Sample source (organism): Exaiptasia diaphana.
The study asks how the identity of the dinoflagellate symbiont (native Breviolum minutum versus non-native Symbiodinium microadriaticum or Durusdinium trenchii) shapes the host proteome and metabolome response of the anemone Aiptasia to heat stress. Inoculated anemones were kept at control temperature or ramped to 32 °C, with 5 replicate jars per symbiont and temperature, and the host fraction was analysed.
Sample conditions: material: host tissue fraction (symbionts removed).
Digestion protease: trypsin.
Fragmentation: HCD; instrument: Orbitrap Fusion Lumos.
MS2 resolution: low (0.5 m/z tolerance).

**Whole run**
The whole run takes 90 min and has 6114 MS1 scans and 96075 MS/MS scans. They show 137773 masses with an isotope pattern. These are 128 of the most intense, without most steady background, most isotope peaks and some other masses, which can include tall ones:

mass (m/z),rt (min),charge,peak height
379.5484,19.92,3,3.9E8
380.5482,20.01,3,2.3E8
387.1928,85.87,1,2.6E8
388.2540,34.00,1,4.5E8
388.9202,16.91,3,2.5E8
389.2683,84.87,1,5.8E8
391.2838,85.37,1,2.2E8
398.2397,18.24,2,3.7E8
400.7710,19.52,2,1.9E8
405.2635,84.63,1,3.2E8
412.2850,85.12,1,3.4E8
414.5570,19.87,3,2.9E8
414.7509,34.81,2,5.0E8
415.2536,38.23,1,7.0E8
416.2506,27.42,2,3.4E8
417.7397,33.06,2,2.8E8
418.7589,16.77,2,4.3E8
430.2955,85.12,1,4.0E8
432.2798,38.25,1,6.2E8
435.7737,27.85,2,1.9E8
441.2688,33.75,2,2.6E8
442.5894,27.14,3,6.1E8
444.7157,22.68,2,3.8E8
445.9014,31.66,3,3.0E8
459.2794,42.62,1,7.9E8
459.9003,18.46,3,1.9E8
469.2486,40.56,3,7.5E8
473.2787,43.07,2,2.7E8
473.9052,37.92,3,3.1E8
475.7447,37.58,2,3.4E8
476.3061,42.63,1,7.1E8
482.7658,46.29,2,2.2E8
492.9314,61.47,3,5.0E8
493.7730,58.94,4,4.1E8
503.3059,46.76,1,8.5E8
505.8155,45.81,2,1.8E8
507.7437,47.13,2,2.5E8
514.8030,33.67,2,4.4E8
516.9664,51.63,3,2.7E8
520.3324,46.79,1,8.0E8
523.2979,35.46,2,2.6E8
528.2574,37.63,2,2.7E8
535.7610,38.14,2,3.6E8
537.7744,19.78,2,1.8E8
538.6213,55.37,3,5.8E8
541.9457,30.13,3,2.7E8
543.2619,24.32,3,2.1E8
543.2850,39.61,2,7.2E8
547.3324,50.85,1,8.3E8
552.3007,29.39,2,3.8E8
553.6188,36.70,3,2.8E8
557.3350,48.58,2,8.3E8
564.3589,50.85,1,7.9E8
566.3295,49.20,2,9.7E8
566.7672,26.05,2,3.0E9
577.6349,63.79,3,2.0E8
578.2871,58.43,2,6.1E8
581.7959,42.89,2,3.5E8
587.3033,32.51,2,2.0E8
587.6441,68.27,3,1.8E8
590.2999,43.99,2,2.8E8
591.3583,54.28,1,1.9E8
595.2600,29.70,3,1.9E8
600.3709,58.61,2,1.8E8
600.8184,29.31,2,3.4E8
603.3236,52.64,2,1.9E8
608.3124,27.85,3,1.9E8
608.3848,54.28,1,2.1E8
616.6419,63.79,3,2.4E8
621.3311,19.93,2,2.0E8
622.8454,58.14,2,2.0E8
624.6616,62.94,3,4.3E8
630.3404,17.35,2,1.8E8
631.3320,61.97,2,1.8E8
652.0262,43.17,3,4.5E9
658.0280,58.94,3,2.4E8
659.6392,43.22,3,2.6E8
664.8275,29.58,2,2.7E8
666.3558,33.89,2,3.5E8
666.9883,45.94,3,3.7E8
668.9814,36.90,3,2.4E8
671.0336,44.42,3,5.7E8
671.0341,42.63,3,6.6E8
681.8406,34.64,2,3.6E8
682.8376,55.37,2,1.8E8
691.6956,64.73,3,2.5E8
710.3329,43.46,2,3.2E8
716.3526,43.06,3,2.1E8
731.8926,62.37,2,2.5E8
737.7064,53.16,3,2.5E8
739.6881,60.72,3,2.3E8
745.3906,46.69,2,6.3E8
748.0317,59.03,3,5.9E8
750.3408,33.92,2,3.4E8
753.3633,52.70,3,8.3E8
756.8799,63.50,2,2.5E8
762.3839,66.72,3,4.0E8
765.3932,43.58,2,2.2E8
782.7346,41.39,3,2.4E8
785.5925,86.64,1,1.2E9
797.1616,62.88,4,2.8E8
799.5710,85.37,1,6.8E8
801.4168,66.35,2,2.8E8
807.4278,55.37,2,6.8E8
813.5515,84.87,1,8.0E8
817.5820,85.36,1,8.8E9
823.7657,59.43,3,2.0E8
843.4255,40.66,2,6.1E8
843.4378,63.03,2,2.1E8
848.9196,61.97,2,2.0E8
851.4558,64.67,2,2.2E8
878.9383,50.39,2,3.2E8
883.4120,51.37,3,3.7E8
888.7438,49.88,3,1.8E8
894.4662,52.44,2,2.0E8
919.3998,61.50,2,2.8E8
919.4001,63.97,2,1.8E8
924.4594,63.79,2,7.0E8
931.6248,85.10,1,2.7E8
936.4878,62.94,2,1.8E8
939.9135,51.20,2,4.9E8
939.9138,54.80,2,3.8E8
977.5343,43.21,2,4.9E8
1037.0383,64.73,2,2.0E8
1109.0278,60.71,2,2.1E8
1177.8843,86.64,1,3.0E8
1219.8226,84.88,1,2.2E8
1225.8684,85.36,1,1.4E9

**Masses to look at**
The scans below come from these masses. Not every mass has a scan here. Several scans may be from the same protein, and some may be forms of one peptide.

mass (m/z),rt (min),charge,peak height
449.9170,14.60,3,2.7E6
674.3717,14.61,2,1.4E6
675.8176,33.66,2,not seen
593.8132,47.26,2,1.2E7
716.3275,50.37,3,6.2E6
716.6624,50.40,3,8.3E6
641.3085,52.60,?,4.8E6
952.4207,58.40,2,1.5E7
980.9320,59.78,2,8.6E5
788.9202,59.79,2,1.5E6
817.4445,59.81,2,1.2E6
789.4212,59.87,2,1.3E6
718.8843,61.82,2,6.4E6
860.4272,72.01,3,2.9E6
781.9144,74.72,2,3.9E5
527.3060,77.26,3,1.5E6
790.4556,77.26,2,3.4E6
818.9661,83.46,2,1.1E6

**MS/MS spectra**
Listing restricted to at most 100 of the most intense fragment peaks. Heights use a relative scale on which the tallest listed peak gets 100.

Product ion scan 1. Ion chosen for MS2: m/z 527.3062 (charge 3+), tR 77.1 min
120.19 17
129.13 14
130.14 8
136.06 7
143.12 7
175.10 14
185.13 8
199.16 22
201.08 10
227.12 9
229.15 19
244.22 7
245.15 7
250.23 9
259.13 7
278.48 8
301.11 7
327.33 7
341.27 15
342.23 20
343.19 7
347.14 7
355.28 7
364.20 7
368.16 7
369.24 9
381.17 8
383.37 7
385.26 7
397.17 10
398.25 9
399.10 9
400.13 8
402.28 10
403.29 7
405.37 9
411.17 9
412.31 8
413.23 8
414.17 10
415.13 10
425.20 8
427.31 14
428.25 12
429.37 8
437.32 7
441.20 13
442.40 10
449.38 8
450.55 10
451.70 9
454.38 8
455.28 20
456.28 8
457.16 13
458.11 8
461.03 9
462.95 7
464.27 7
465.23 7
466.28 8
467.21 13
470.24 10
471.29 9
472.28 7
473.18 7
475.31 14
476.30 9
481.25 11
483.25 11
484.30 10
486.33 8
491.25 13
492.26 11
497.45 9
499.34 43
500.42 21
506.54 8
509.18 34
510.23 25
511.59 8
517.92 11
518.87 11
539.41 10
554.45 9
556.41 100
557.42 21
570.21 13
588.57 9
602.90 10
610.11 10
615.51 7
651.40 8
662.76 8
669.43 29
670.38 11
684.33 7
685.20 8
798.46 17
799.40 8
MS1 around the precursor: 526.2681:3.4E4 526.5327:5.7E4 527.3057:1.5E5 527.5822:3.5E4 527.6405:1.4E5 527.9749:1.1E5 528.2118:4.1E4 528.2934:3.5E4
Marked peaks: y1 = 175.10 | y3 = 402.28 | y4 = 499.34 | y5 = 556.41 | y6 = 669.43 | y8²⁺ = 449.38 | b2 = 227.12 | b3 = 342.23 | b4 = 455.28 | b7 = 798.46 | y3-NH3 = 385.26 | y6-H2O = 651.40 | b4-H2O = 437.32 | a2 = 199.16 | b5 or y10-H2O²⁺ = 554.45 | y5 iso1 = 557.42 | y6 iso1 = 670.38 | b7 iso1 = 799.40
Top hit: LLDIVEDLIGPNIR
Assignment confidence: confident

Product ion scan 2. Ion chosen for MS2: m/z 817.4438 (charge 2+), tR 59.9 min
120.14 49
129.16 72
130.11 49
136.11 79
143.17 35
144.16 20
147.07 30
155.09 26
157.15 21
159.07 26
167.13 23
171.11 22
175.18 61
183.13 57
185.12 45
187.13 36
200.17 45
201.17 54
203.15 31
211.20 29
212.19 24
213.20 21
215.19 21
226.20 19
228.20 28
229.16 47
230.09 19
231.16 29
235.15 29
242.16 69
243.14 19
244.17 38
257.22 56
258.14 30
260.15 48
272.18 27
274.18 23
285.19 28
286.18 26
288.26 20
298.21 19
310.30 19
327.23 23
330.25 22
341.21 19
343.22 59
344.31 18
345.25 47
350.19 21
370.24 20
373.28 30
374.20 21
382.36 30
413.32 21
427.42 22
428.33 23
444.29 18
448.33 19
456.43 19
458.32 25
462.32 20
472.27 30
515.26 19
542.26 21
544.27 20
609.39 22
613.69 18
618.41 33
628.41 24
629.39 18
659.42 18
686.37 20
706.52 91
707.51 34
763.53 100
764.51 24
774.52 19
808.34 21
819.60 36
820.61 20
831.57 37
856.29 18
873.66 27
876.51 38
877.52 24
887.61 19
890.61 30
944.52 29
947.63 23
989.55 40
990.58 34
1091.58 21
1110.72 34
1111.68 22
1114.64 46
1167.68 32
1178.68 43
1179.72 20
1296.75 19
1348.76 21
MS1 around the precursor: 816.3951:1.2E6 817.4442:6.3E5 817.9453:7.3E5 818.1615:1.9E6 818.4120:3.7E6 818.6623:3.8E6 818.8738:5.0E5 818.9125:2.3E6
Marked peaks: y1 = 147.07 | y2 = 260.15 | y4 = 448.33 | y6 = 618.41 | y8 = 831.57 | y9 = 944.52 | y10 = 1091.58 | y11 = 1178.68 | b2 = 229.16 | b3 = 343.22 | y1-H2O = 129.16 | y2-H2O = 242.16 | y3-NH3 = 330.25 | b2-H2O = 211.20 | a2 = 201.17 | a4 = 428.33 | a5 = 515.26 | p-H2O²⁺ = 808.34 | y11 iso1 = 1179.72
Top hit: LDNLSM(+15.99)INVGLTSLK
Assignment confidence: fairly confident

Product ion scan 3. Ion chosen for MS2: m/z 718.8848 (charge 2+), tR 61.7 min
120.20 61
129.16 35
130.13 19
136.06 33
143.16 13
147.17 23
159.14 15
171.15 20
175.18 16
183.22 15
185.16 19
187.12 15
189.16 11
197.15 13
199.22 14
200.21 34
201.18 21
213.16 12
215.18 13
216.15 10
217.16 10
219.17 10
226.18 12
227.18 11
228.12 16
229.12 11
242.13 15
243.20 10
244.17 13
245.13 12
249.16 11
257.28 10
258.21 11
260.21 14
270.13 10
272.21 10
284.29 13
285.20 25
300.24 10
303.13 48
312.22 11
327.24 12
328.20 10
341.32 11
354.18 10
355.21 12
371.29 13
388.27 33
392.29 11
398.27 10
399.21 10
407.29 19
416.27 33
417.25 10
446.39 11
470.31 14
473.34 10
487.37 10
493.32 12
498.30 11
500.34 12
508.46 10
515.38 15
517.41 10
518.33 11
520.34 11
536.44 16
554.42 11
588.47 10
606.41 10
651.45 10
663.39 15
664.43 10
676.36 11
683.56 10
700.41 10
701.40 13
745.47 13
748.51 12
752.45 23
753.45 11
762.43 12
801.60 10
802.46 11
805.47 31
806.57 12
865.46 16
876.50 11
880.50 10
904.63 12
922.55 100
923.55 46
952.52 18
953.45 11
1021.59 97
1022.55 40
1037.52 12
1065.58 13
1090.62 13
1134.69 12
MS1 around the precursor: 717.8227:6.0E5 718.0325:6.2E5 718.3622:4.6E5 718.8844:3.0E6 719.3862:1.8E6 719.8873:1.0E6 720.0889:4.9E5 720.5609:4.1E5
Marked peaks: y1 = 147.17 | y2 = 260.21 | y3 = 407.29 | y4 = 536.44 | y5 = 651.45 | y6 = 752.45 | y7 = 865.46 | y8 = 922.55 | y9 = 1021.59 | y10 = 1134.69 | b2 = 189.16 | b3 = 303.13 | b4 = 416.27 | b5 = 515.38 | y1-H2O = 129.16 | y4-H2O = 518.33 | b2-H2O = 171.15 | b3-H2O = 285.20 | b4-H2O = 398.27 | b4-NH3 = 399.21 | b5-NH3 = 498.30 | a4 = 388.27 | a5 = 487.37 | imm F = 120.20 | b4 iso1 = 417.25 | y6 iso1 = 753.45 | y8 iso1 = 923.55 | y9 iso1 = 1022.55
Top hit: STNIVGLTDEFIK
Assignment confidence: confident

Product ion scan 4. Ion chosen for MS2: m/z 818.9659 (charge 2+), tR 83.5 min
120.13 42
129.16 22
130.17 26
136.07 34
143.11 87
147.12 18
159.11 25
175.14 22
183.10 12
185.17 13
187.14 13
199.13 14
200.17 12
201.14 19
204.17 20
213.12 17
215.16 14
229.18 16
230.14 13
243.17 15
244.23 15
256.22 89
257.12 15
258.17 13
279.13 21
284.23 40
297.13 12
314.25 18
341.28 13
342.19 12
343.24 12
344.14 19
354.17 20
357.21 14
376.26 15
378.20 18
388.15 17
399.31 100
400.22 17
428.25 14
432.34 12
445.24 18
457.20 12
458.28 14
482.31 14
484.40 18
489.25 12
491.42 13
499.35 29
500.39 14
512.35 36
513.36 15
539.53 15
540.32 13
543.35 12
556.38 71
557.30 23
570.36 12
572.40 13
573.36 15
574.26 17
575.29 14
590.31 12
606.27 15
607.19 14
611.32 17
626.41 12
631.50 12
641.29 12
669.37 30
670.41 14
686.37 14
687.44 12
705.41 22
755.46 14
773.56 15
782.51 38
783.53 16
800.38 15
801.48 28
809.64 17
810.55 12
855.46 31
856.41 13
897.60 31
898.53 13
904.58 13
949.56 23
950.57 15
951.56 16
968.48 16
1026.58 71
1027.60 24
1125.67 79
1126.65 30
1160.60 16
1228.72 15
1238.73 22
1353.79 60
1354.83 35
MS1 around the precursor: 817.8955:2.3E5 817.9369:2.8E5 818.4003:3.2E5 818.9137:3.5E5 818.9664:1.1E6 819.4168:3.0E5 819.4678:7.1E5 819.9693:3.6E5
Compared with scan 1, the neutral mass is about 57.02 Da heavier. The peaks in common include that scan's y1, y4, y5 and y6. Shifted by that mass: that scan's b2 to 284.23, b3 to 399.31, b4 to 512.35, b7 to 855.46.
Marked peaks: y1 = 175.14 | y4 = 499.35 | y5 = 556.38 | y6 = 669.37 | y7 = 782.51 | y8 = 897.60 | y9 = 1026.58 | y10 = 1125.67 | y11 = 1238.73 | y12 = 1353.79 | b2 = 284.23 | b3 = 399.31 | b4 = 512.35 | b5 = 611.32 | b7 = 855.46 | b8 = 968.48 | y4-NH3 = 482.31 | a1 = 143.11 | a2 = 256.22 | a4 = 484.40 | b3 iso1 = 400.22 | b4 iso1 = 513.36 | y5 iso1 = 557.30 | y6 iso1 = 670.41 | y7 iso1 = 783.53 | b7 iso1 = 856.41 | y8 iso1 = 898.53 | y9 iso1 = 1027.60 | y10 iso1 = 1126.65 | y12 iso1 = 1354.83
Top hit: (+57.02)-LLDIVEDLIGPNIR
Assignment confidence: leaning

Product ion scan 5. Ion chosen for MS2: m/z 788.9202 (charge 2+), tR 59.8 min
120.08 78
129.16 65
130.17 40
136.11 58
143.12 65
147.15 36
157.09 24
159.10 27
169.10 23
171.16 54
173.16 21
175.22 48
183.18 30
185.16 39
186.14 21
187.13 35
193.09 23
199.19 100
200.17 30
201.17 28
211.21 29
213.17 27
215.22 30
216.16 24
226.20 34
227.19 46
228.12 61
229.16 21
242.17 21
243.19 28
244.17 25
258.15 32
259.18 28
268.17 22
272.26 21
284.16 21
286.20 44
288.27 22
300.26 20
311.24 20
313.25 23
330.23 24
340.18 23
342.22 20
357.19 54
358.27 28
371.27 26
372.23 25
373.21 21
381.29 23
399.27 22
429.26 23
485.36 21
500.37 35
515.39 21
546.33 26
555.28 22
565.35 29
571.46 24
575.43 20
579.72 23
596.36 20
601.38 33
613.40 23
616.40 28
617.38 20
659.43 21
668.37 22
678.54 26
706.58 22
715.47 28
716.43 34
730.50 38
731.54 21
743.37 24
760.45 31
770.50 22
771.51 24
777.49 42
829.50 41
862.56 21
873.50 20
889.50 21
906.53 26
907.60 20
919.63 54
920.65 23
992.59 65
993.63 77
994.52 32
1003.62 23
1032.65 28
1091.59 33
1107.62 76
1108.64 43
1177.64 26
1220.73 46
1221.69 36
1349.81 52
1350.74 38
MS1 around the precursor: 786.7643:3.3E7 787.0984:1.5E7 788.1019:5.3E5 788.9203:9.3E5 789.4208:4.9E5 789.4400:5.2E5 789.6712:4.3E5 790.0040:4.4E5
Marked peaks: y1 = 175.22 | y2 = 288.27 | y4 = 565.35 | y5 = 678.54 | y6 = 777.49 | y7 = 906.53 | y8 = 993.63 | y9 = 1107.62 | y10 = 1220.73 | y11 = 1349.81 | b2 = 228.12 | b3 = 357.19 | y1-H2O = 157.09 | y7-NH3 = 889.50 | b2-NH3 = 211.21 | b3-NH3 = 340.18 | imm Y = 136.11 | y8 iso1 = 994.52 | y9 iso1 = 1108.64 | y10 iso1 = 1221.69 | y11 iso1 = 1350.74
Top hit: VQELNSEVLNYLR
Assignment confidence: confident

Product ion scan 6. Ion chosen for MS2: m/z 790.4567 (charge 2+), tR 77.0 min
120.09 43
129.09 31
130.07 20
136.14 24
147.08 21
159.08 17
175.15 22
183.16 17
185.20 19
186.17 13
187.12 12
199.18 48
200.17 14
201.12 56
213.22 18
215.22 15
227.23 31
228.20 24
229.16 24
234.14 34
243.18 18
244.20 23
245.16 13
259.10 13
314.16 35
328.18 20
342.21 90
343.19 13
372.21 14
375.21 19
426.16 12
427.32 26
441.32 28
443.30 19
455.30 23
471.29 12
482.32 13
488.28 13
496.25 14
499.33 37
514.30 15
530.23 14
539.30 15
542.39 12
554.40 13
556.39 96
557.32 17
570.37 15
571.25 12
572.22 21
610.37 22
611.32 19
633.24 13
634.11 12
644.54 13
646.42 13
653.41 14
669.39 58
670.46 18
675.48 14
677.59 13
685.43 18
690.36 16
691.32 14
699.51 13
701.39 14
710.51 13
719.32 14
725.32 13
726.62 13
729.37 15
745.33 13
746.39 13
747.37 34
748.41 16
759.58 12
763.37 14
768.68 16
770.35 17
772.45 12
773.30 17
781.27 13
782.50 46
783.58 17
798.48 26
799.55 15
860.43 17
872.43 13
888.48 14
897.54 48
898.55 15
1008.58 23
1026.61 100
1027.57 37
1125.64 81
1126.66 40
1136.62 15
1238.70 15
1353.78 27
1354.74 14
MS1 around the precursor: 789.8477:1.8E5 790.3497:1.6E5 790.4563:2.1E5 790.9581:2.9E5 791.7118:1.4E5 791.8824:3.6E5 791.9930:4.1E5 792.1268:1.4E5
The same neutral mass as scan 1, in a different charge state and at about the same time. The peaks in common include scan 1's b2, b3, b4, b7, y1, y4, y5 and y6.
Marked peaks: y1 = 175.15 | y4 = 499.33 | y5 = 556.39 | y6 = 669.39 | y7 = 782.50 | y8 = 897.54 | y9 = 1026.61 | y10 = 1125.64 | y11 = 1238.70 | y12 = 1353.78 | y12²⁺ = 677.59 | b2 = 227.23 | b3 = 342.21 | b4 = 455.30 | b5 = 554.40 | b7 = 798.48 | y4-NH3 = 482.32 | y5-NH3 = 539.30 | y9-H2O = 1008.58 | a2 = 199.18 | a3 = 314.16 | a4 = 427.32 | y5 iso1 = 557.32 | y6 iso1 = 670.46 | y7 iso1 = 783.58 | b7 iso1 = 799.55 | y8 iso1 = 898.55 | y9 iso1 = 1027.57 | y10 iso1 = 1126.66 | y12 iso1 = 1354.74
Top hit: LLDIVEDLIGPNIR
Assignment confidence: confident

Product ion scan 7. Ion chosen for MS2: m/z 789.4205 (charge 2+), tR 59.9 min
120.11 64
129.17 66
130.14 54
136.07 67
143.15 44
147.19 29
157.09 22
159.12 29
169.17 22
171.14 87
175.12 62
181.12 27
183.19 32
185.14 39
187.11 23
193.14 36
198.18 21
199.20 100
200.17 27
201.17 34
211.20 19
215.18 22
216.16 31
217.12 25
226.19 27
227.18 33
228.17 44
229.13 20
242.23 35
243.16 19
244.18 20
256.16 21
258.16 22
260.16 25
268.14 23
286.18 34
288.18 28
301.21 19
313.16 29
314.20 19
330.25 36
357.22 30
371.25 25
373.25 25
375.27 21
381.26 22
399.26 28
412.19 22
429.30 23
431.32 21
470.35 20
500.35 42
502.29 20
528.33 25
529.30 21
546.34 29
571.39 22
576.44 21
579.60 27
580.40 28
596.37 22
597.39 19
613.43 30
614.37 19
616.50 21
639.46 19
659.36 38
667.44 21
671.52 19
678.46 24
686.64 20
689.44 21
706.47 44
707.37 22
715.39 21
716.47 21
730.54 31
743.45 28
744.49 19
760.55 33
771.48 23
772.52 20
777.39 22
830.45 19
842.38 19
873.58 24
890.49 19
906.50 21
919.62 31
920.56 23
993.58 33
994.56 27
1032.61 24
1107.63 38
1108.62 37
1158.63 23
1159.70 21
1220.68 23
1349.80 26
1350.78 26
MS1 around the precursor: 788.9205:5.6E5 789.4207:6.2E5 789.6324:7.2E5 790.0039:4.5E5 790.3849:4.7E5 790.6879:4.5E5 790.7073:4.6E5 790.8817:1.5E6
Marked peaks: y1 = 175.12 | y2 = 288.18 | y5 = 678.46 | y6 = 777.39 | y7 = 906.50 | y8 = 993.58 | y9 = 1107.63 | y10 = 1220.68 | y11 = 1349.80 | b2 = 228.17 | b3 = 357.22 | b4 = 470.35 | b6 = 671.52 | y1-H2O = 157.09 | b2-NH3 = 211.20 | imm Y = 136.07 | y11 iso1 = 1350.78
Top hit: VQELNSEVLNYLR picked at isotope +1
Assignment confidence: confident

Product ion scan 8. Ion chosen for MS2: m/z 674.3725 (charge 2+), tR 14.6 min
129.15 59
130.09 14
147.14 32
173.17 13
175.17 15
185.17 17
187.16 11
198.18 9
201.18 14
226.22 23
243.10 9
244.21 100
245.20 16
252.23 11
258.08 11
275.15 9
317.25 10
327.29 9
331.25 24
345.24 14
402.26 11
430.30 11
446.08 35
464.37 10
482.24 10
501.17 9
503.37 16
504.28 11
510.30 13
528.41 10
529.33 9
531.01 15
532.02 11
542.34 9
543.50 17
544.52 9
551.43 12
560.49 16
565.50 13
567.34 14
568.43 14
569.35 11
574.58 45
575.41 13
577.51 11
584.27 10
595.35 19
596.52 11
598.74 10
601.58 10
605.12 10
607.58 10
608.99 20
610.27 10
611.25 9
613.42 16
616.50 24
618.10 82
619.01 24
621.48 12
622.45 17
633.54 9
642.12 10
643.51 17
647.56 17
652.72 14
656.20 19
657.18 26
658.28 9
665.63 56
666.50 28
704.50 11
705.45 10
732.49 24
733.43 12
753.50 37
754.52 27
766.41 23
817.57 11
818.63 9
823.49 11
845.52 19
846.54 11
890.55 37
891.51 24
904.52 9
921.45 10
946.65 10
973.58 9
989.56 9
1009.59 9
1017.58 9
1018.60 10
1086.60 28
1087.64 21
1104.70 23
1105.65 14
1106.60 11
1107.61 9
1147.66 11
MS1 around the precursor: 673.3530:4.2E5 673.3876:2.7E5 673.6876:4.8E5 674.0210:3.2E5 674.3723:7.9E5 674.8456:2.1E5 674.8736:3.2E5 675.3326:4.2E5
Marked peaks: y1 = 147.14 | y2 = 244.21 | y3 = 331.25 | y4 = 402.26 | y5 = 503.37 | y6 = 616.50 | y7 = 753.50 | y8 = 890.55 | y8²⁺ = 446.08 | y10²⁺ = 531.01 | y11 = 1147.66 | y11²⁺ = 574.58 | y12²⁺ = 618.10 | b2 = 201.18 | b4 = 345.24 | b6 = 595.35 | b7 = 732.49 | b8 = 845.52 | b9 = 946.65 | b10 = 1017.58 | b11 = 1104.70 | y1-H2O = 129.15 | y2-H2O = 226.22 | b4-H2O = 327.29 | b11-H2O = 1086.60 | a2 = 173.17 | a4 = 317.25 | a5 = 430.30 | p-H2O²⁺ = 665.63 | b7 iso1 = 733.43 | b8 iso1 = 846.54 | y8 iso1 = 891.51 | b11-H2O iso1 = 1087.64 | b11 iso1 = 1105.65
Top hit: ISSGLHHLTASPK
Assignment confidence: confident

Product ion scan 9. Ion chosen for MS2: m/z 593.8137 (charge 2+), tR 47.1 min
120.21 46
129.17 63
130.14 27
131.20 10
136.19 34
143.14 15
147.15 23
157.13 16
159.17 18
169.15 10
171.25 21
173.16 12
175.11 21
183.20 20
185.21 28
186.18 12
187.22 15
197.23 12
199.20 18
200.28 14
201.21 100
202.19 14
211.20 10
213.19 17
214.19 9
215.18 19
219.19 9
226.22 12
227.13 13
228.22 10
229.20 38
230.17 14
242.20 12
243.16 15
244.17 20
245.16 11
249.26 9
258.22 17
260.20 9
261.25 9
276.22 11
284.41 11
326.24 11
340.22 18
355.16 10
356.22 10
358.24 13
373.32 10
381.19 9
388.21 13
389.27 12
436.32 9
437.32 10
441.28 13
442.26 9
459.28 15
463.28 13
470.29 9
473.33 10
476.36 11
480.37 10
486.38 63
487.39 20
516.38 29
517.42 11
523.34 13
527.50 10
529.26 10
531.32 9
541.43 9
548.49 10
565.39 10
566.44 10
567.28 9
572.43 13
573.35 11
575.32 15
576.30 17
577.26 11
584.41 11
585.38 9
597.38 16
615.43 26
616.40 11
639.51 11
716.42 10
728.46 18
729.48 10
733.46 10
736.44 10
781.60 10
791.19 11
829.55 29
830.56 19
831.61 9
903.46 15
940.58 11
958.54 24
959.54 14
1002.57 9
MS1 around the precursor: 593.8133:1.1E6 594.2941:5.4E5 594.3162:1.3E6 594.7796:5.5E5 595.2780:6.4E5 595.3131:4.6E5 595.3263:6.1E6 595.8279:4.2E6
Marked peaks: y1 = 147.15 | y2 = 276.22 | y3 = 389.27 | y4 = 486.38 | y5 = 615.43 | y6 = 728.46 | y7 = 829.55 | y8 = 958.54 | b2 = 229.20 | b3 = 358.24 | b4 = 459.28 | b5 = 572.43 | y1-H2O = 129.17 | y2-H2O = 258.22 | y5-H2O = 597.38 | y8-H2O = 940.58 | b2-H2O = 211.20 | b3-H2O = 340.22 | b4-H2O = 441.28 | a2 = 201.21 | y4 iso1 = 487.39 | y5 iso1 = 616.40 | y6 iso1 = 729.48 | y7 iso1 = 830.56 | y8 iso1 = 959.54
Top hit: DLETLEPLEK
Assignment confidence: confident

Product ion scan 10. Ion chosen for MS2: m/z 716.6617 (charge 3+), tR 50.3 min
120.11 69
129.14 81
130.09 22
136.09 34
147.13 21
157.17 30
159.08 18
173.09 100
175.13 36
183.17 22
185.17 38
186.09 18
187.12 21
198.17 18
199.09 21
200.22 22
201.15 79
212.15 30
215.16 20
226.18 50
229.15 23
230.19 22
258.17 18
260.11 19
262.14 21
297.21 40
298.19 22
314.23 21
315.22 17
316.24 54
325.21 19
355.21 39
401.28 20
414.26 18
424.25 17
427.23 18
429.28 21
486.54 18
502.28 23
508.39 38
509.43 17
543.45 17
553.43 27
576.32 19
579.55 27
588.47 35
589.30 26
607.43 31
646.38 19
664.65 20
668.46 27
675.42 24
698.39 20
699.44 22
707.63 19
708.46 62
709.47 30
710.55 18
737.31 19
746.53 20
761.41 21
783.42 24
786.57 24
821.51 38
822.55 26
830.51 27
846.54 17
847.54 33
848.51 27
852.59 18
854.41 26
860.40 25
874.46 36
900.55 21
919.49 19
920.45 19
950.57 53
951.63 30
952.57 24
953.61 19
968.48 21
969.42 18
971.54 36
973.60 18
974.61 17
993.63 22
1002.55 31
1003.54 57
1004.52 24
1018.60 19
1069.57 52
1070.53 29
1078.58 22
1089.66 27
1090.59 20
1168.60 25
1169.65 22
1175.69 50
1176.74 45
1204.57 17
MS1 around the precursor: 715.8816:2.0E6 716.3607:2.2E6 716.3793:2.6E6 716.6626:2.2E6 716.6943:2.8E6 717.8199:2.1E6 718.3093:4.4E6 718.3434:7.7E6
Marked peaks: y1 = 175.13 | y2 = 262.14 | y4 = 553.43 | y5 = 668.46 | y6 = 783.42 | y7 = 854.41 | y8 = 968.48 | y9 = 1069.57 | y10 = 1168.60 | y13²⁺ = 786.57 | b2 = 201.15 | b3 = 316.24 | b4 = 429.28 | b5 = 576.32 | b9 = 1078.58 | y1-H2O = 157.17 | b2-H2O = 183.17 | a2 = 173.09 | imm F = 120.11 | imm Y = 136.09 | y9 iso1 = 1070.53 | y10 iso1 = 1169.65
Top hit: SLDLFNC(+57.02)EVTNADDYKSR picked at isotope +1
Assignment confidence: confident

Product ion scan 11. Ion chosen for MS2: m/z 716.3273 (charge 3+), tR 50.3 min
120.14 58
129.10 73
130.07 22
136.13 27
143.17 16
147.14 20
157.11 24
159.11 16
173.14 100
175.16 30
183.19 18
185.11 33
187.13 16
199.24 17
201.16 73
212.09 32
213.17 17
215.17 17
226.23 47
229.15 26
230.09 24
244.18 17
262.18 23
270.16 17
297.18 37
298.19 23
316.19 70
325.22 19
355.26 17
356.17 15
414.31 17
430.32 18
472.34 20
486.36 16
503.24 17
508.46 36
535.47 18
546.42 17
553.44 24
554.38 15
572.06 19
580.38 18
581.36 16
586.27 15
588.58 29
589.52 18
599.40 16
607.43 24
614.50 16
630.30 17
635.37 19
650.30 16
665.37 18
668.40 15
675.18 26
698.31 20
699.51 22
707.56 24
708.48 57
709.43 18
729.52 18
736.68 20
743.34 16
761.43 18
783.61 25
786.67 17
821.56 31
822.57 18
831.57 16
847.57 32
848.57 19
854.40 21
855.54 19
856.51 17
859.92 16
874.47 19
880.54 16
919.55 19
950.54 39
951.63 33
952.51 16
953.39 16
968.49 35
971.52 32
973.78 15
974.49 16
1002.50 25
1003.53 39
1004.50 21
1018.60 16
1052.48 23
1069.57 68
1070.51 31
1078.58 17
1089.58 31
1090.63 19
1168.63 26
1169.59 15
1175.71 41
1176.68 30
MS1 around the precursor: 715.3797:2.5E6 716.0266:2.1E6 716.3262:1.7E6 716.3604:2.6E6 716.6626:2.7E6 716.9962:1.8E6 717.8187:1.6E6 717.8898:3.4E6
Marked peaks: y1 = 175.16 | y2 = 262.18 | y4 = 553.44 | y5 = 668.40 | y7 = 854.40 | y8 = 968.49 | y9 = 1069.57 | y9²⁺ = 535.47 | y10 = 1168.63 | y12²⁺ = 729.52 | y13²⁺ = 786.67 | y14²⁺ = 859.92 | b2 = 201.16 | b3 = 316.19 | b9 = 1078.58 | y1-H2O = 157.11 | y2-H2O = 244.18 | b2-H2O = 183.19 | a2 = 173.14 | imm F = 120.14 | imm Y = 136.13 | y9 iso1 = 1070.51 | y10 iso1 = 1169.59
Top hit: SLDLFNC(+57.02)EVTNADDYKSR
Assignment confidence: confident

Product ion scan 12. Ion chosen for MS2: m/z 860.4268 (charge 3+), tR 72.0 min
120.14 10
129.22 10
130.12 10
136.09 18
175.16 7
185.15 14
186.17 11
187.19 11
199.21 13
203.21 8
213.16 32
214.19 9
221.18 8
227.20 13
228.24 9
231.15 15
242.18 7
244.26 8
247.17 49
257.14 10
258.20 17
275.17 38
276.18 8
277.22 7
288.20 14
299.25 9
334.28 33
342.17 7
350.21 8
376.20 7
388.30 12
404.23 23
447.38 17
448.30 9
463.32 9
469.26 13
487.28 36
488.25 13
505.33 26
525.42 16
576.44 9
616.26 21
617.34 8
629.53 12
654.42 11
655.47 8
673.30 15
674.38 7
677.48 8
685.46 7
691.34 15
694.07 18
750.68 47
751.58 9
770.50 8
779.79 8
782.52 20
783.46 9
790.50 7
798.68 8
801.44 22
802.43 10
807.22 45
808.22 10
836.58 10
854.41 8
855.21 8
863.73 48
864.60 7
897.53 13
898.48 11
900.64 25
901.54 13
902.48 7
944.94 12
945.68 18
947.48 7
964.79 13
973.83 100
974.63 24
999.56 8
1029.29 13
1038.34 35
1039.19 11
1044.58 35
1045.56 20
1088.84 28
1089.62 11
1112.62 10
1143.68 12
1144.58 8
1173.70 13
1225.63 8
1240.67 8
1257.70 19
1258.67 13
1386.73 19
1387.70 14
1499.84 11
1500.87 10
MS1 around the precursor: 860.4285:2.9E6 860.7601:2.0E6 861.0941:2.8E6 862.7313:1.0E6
Marked peaks: y3 = 388.30 | y4 = 525.42 | y5 = 654.42 | y6 = 782.52 | y7 = 897.53 | y8 = 1044.58 | y9 = 1143.68 | y10 = 1257.70 | y10²⁺ = 629.53 | y11 = 1386.73 | y11²⁺ = 694.07 | y12 = 1499.84 | y12²⁺ = 750.68 | y13²⁺ = 807.22 | y14²⁺ = 863.73 | y15²⁺ = 944.94 | y16²⁺ = 973.83 | y17²⁺ = 1038.34 | y18²⁺ = 1088.84 | b3 = 404.23 | b4 = 505.33 | b6 = 691.34 | b7 = 854.41 | y1-NH3 = 130.12 | y10-NH3 = 1240.67 | y20-H2O²⁺ = 1225.63 | b4-H2O = 487.28 | b5-H2O = 616.26 | b6-H2O = 673.30 | a2 = 247.17 | a3 = 376.20 | b2-H2O or y2-H2O = 257.14 | y2-NH3 or b2-NH3 = 258.20 | b2 or y2 = 275.17 | imm F = 120.14 | imm Y = 136.09 | b6-H2O iso1 = 674.38 | y6 iso1 = 783.46 | y8 iso1 = 1045.56 | y9 iso1 = 1144.58 | y10 iso1 = 1258.67 | y11 iso1 = 1387.70 | y12 iso1 = 1500.87
Top hit: (-17.03)-QYETEGYLIIENVFDKEHIQK
Assignment confidence: confident

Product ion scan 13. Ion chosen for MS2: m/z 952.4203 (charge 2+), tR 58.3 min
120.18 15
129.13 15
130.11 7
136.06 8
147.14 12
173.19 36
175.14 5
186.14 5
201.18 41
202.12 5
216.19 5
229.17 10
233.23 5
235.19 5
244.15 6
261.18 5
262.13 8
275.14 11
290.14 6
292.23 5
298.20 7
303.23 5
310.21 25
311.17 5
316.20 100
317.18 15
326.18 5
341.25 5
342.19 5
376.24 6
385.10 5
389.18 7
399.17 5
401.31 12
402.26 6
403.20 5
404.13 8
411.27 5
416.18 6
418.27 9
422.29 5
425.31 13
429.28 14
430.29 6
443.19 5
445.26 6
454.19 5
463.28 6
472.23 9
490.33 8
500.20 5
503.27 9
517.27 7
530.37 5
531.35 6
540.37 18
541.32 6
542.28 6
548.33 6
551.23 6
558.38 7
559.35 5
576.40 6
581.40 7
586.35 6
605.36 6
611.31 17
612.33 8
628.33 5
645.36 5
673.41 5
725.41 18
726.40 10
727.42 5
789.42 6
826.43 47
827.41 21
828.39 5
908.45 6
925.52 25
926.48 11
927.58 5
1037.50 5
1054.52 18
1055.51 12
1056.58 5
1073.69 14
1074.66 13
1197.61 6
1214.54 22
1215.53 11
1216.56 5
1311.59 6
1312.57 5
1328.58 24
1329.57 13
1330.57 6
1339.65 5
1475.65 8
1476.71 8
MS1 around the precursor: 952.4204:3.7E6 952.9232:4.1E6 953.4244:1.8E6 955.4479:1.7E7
Against scan 11, this peptide measures about 243.13 Da lighter. The peaks in common include scan 11's b2 and b3. Shifted by that mass: that scan's y4 to 310.21 (y2 here), y5 to 425.31 (y3 here), y7 to 611.31 (y5 here), y8 to 725.41 (y6 here), y9 to 826.43 (y7 here).
Marked peaks: y1 = 147.14 | y2 = 310.21 | y3 = 425.31 | y4 = 540.37 | y5 = 611.31 | y6 = 725.41 | y7 = 826.43 | y8 = 925.52 | y8²⁺ = 463.28 | y9 = 1054.52 | y10 = 1214.54 | y11 = 1328.58 | y12 = 1475.65 | b2 = 201.18 | b3 = 316.20 | b4 = 429.28 | b5 = 576.40 | y1-H2O = 129.13 | y2-H2O = 292.23 | y8-NH3 = 908.45 | y9-NH3 = 1037.50 | y10-NH3 = 1197.61 | y11-NH3 = 1311.59 | b3-H2O = 298.20 | b4-H2O = 411.27 | b5-H2O = 558.38 | b6-NH3 = 673.41 | a2 = 173.19 | a4 = 401.31 | a5 = 548.33 | imm F = 120.18 | imm Y = 136.06 | y4 iso1 = 541.32 | y5 iso1 = 612.33 | y6 iso1 = 726.40 | y7 iso1 = 827.41 | y8 iso1 = 926.48 | y9 iso1 = 1055.51 | y10 iso1 = 1215.53 | y11-NH3 iso1 = 1312.57 | y11 iso1 = 1329.57 | y12 iso1 = 1476.71
Top hit: SLDLFNC(+57.02)EVTNADDYK
Assignment confidence: confident

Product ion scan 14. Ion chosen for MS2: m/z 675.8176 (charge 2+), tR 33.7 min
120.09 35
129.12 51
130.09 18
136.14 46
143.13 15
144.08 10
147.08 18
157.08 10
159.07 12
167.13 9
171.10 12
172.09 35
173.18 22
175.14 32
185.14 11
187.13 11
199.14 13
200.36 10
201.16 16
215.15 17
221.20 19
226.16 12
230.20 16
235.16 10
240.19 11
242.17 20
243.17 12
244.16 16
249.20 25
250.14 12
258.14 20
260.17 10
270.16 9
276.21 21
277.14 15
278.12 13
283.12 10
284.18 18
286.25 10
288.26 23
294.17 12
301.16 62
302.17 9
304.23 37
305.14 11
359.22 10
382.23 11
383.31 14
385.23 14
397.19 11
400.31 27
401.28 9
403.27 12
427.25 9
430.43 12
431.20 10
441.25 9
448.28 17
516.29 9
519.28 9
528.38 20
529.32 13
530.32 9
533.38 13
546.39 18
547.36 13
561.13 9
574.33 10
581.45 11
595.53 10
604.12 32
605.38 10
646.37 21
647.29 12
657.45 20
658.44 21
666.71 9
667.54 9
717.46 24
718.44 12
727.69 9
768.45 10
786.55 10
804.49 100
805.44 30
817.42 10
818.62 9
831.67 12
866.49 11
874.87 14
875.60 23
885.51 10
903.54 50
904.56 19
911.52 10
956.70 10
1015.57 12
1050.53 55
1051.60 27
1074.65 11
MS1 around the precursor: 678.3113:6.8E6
Marked peaks: y1 = 175.14 | y2 = 304.23 | y4 = 533.38 | y5 = 646.37 | y6 = 717.46 | y7 = 804.49 | y8 = 903.54 | y9 = 1050.53 | b2 = 172.09 | b3 = 301.16 | b4 = 448.28 | y2-H2O = 286.25 | y4-NH3 = 516.29 | y8-H2O = 885.51 | b3-H2O = 283.12 | b3-NH3 = 284.18 | a5 = 519.28 | imm F = 120.09 | y5 iso1 = 647.29 | y6 iso1 = 718.44 | y7 iso1 = 805.44 | y8 iso1 = 904.56 | y9 iso1 = 1051.60
Top hit: NGEFVSAINDER
Assignment confidence: confident

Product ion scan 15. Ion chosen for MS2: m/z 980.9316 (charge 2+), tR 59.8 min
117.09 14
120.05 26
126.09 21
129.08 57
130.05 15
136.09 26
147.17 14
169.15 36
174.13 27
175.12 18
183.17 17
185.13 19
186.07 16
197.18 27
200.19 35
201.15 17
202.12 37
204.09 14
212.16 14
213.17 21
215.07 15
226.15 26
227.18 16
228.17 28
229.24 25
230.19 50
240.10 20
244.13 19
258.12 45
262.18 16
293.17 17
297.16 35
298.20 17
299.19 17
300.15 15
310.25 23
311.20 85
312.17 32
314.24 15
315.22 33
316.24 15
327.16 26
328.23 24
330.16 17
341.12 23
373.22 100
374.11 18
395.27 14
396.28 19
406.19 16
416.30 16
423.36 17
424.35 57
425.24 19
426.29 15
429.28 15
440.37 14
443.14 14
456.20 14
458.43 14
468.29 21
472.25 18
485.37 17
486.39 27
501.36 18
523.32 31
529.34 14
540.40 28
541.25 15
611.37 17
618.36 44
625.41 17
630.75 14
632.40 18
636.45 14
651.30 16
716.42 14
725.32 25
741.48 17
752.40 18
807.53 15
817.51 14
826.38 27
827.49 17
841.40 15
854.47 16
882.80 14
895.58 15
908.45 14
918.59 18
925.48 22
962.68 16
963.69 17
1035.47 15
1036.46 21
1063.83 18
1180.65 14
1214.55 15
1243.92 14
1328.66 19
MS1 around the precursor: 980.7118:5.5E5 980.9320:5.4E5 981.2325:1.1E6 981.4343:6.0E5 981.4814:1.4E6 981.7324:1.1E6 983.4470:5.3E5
Relative to scan 13, this peptide measures about 57.02 Da heavier. The peaks in common include scan 13's y2, y4, y5, y6, y7, y8, y10 and y11. Moved by the same mass: that scan's b2 to 258.12, b3 to 373.22, b4 to 486.39.
Marked peaks: y1 = 147.17 | y2 = 310.25 | y4 = 540.40 | y5 = 611.37 | y6 = 725.32 | y7 = 826.38 | y8 = 925.48 | y10 = 1214.55 | y11 = 1328.66 | b2 = 258.12 | b3 = 373.22 | b4 = 486.39 | b8 = 1036.46 | y1-H2O = 129.08 | y2-NH3 = 293.17 | b2-H2O = 240.10 | b4-H2O = 468.29 | a1 = 117.09 | a2 = 230.19 | imm F = 120.05 | imm Y = 136.09 | b3 iso1 = 374.11 | y7 iso1 = 827.49
Top hit: (+57.02)-SLDLFNC(+57.02)EVTNADDYK
Assignment confidence: leaning

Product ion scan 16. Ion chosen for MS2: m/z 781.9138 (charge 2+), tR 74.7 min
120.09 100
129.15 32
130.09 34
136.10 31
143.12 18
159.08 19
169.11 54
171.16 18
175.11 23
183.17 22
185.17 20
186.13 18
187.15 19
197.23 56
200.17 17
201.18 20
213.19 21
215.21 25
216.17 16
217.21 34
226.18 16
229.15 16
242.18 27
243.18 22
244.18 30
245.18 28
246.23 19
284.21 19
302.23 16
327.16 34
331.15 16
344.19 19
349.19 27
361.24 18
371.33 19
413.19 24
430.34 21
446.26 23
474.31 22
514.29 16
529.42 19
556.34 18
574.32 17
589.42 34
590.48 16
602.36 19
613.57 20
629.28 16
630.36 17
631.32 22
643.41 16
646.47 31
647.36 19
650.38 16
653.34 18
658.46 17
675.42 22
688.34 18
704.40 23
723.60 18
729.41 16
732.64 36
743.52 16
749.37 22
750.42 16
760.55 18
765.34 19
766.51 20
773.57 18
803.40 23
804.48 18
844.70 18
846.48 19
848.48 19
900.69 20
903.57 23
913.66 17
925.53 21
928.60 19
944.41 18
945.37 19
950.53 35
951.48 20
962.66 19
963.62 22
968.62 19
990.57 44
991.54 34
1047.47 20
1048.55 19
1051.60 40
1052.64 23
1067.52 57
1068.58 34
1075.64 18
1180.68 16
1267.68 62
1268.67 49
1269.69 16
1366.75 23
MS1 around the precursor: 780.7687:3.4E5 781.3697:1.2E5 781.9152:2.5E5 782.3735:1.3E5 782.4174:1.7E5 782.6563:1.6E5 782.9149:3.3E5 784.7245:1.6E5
Marked peaks: y1 = 175.11 | y5 = 589.42 | y6 = 704.40 | y7 = 803.40 | y8 = 950.53 | y9 = 1051.60 | y10 = 1180.68 | y11 = 1267.68 | y12 = 1366.75 | y13²⁺ = 732.64 | b2 = 197.23 | b7 = 760.55 | y3-H2O = 327.16 | a2 = 169.11 | imm F = 120.09 | y5 iso1 = 590.48 | y8 iso1 = 951.48 | y9 iso1 = 1052.64 | y11 iso1 = 1268.67
Top hit: VPVSETFVDMLIGR
Assignment confidence: confident

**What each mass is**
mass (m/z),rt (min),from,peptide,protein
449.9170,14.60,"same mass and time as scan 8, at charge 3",ISSGLHHLTASPK,Acidic leucine-rich nuclear phosphoprotein 32 family member A (A0A913Y9R4)
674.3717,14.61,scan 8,ISSGLHHLTASPK,Acidic leucine-rich nuclear phosphoprotein 32 family member A (A0A913Y9R4)
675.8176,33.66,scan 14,NGEFVSAINDER,Phytanoyl-CoA dioxygenase (A0A913Y757)
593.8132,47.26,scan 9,DLETLEPLEK,Acidic leucine-rich nuclear phosphoprotein 32 family member A (A0A913Y9R4)
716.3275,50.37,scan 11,SLDLFNC(+57.02)EVTNADDYKSR,Acidic leucine-rich nuclear phosphoprotein 32 family member A (A0A913Y9R4)
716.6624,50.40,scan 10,SLDLFNC(+57.02)EVTNADDYKSR picked at isotope +1,Acidic leucine-rich nuclear phosphoprotein 32 family member A (A0A913Y9R4)
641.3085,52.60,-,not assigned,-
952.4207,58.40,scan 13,SLDLFNC(+57.02)EVTNADDYK,Acidic leucine-rich nuclear phosphoprotein 32 family member A (A0A913Y9R4)
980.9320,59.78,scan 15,(+57.02)-SLDLFNC(+57.02)EVTNADDYK (uncertain),"Acidic leucine-rich nuclear phosphoprotein 32 family member A (A0A913Y9R4), if the peptide is right"
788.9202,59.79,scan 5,VQELNSEVLNYLR,WASH complex subunit strumpellin (A0A913X1Z8)
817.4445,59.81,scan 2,LDNLSM(+15.99)INVGLTSLK,Acidic leucine-rich nuclear phosphoprotein 32 family member A (A0A913Y9R4)
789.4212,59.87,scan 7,VQELNSEVLNYLR picked at isotope +1,WASH complex subunit strumpellin (A0A913X1Z8)
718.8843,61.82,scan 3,STNIVGLTDEFIK,Acidic leucine-rich nuclear phosphoprotein 32 family member A (A0A913Y9R4)
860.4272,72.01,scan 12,(-17.03)-QYETEGYLIIENVFDKEHIQK,Phytanoyl-CoA dioxygenase (A0A913Y757)
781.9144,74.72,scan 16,VPVSETFVDMLIGR,WASH complex subunit strumpellin (A0A913X1Z8)
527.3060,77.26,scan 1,LLDIVEDLIGPNIR,Phytanoyl-CoA dioxygenase (A0A913Y757)
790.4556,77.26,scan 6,LLDIVEDLIGPNIR,Phytanoyl-CoA dioxygenase (A0A913Y757)
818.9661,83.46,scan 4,(+57.02)-LLDIVEDLIGPNIR (uncertain),"Phytanoyl-CoA dioxygenase (A0A913Y757), if the peptide is right"

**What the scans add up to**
- Scans 1, 6, 12 and 14: 3 peptides of Phytanoyl-CoA dioxygenase (A0A913Y757). These scans cover residues 52-72, 129-142 and 211-222 of its 338 residues. Scan 4 may belong here too.
- Scans 2, 3, 8, 9, 10, 11 and 13: 6 peptides of Acidic leucine-rich nuclear phosphoprotein 32 family member A (A0A913Y9R4). These scans cover residues 27-54, 72-84, 97-106 and 112-129 of its 296 residues. Scan 15 may belong here too.
- Scans 5, 7 and 16: 2 peptides of WASH complex subunit strumpellin (A0A913X1Z8). These scans cover residues 215-228 and 334-346 of its 1158 residues.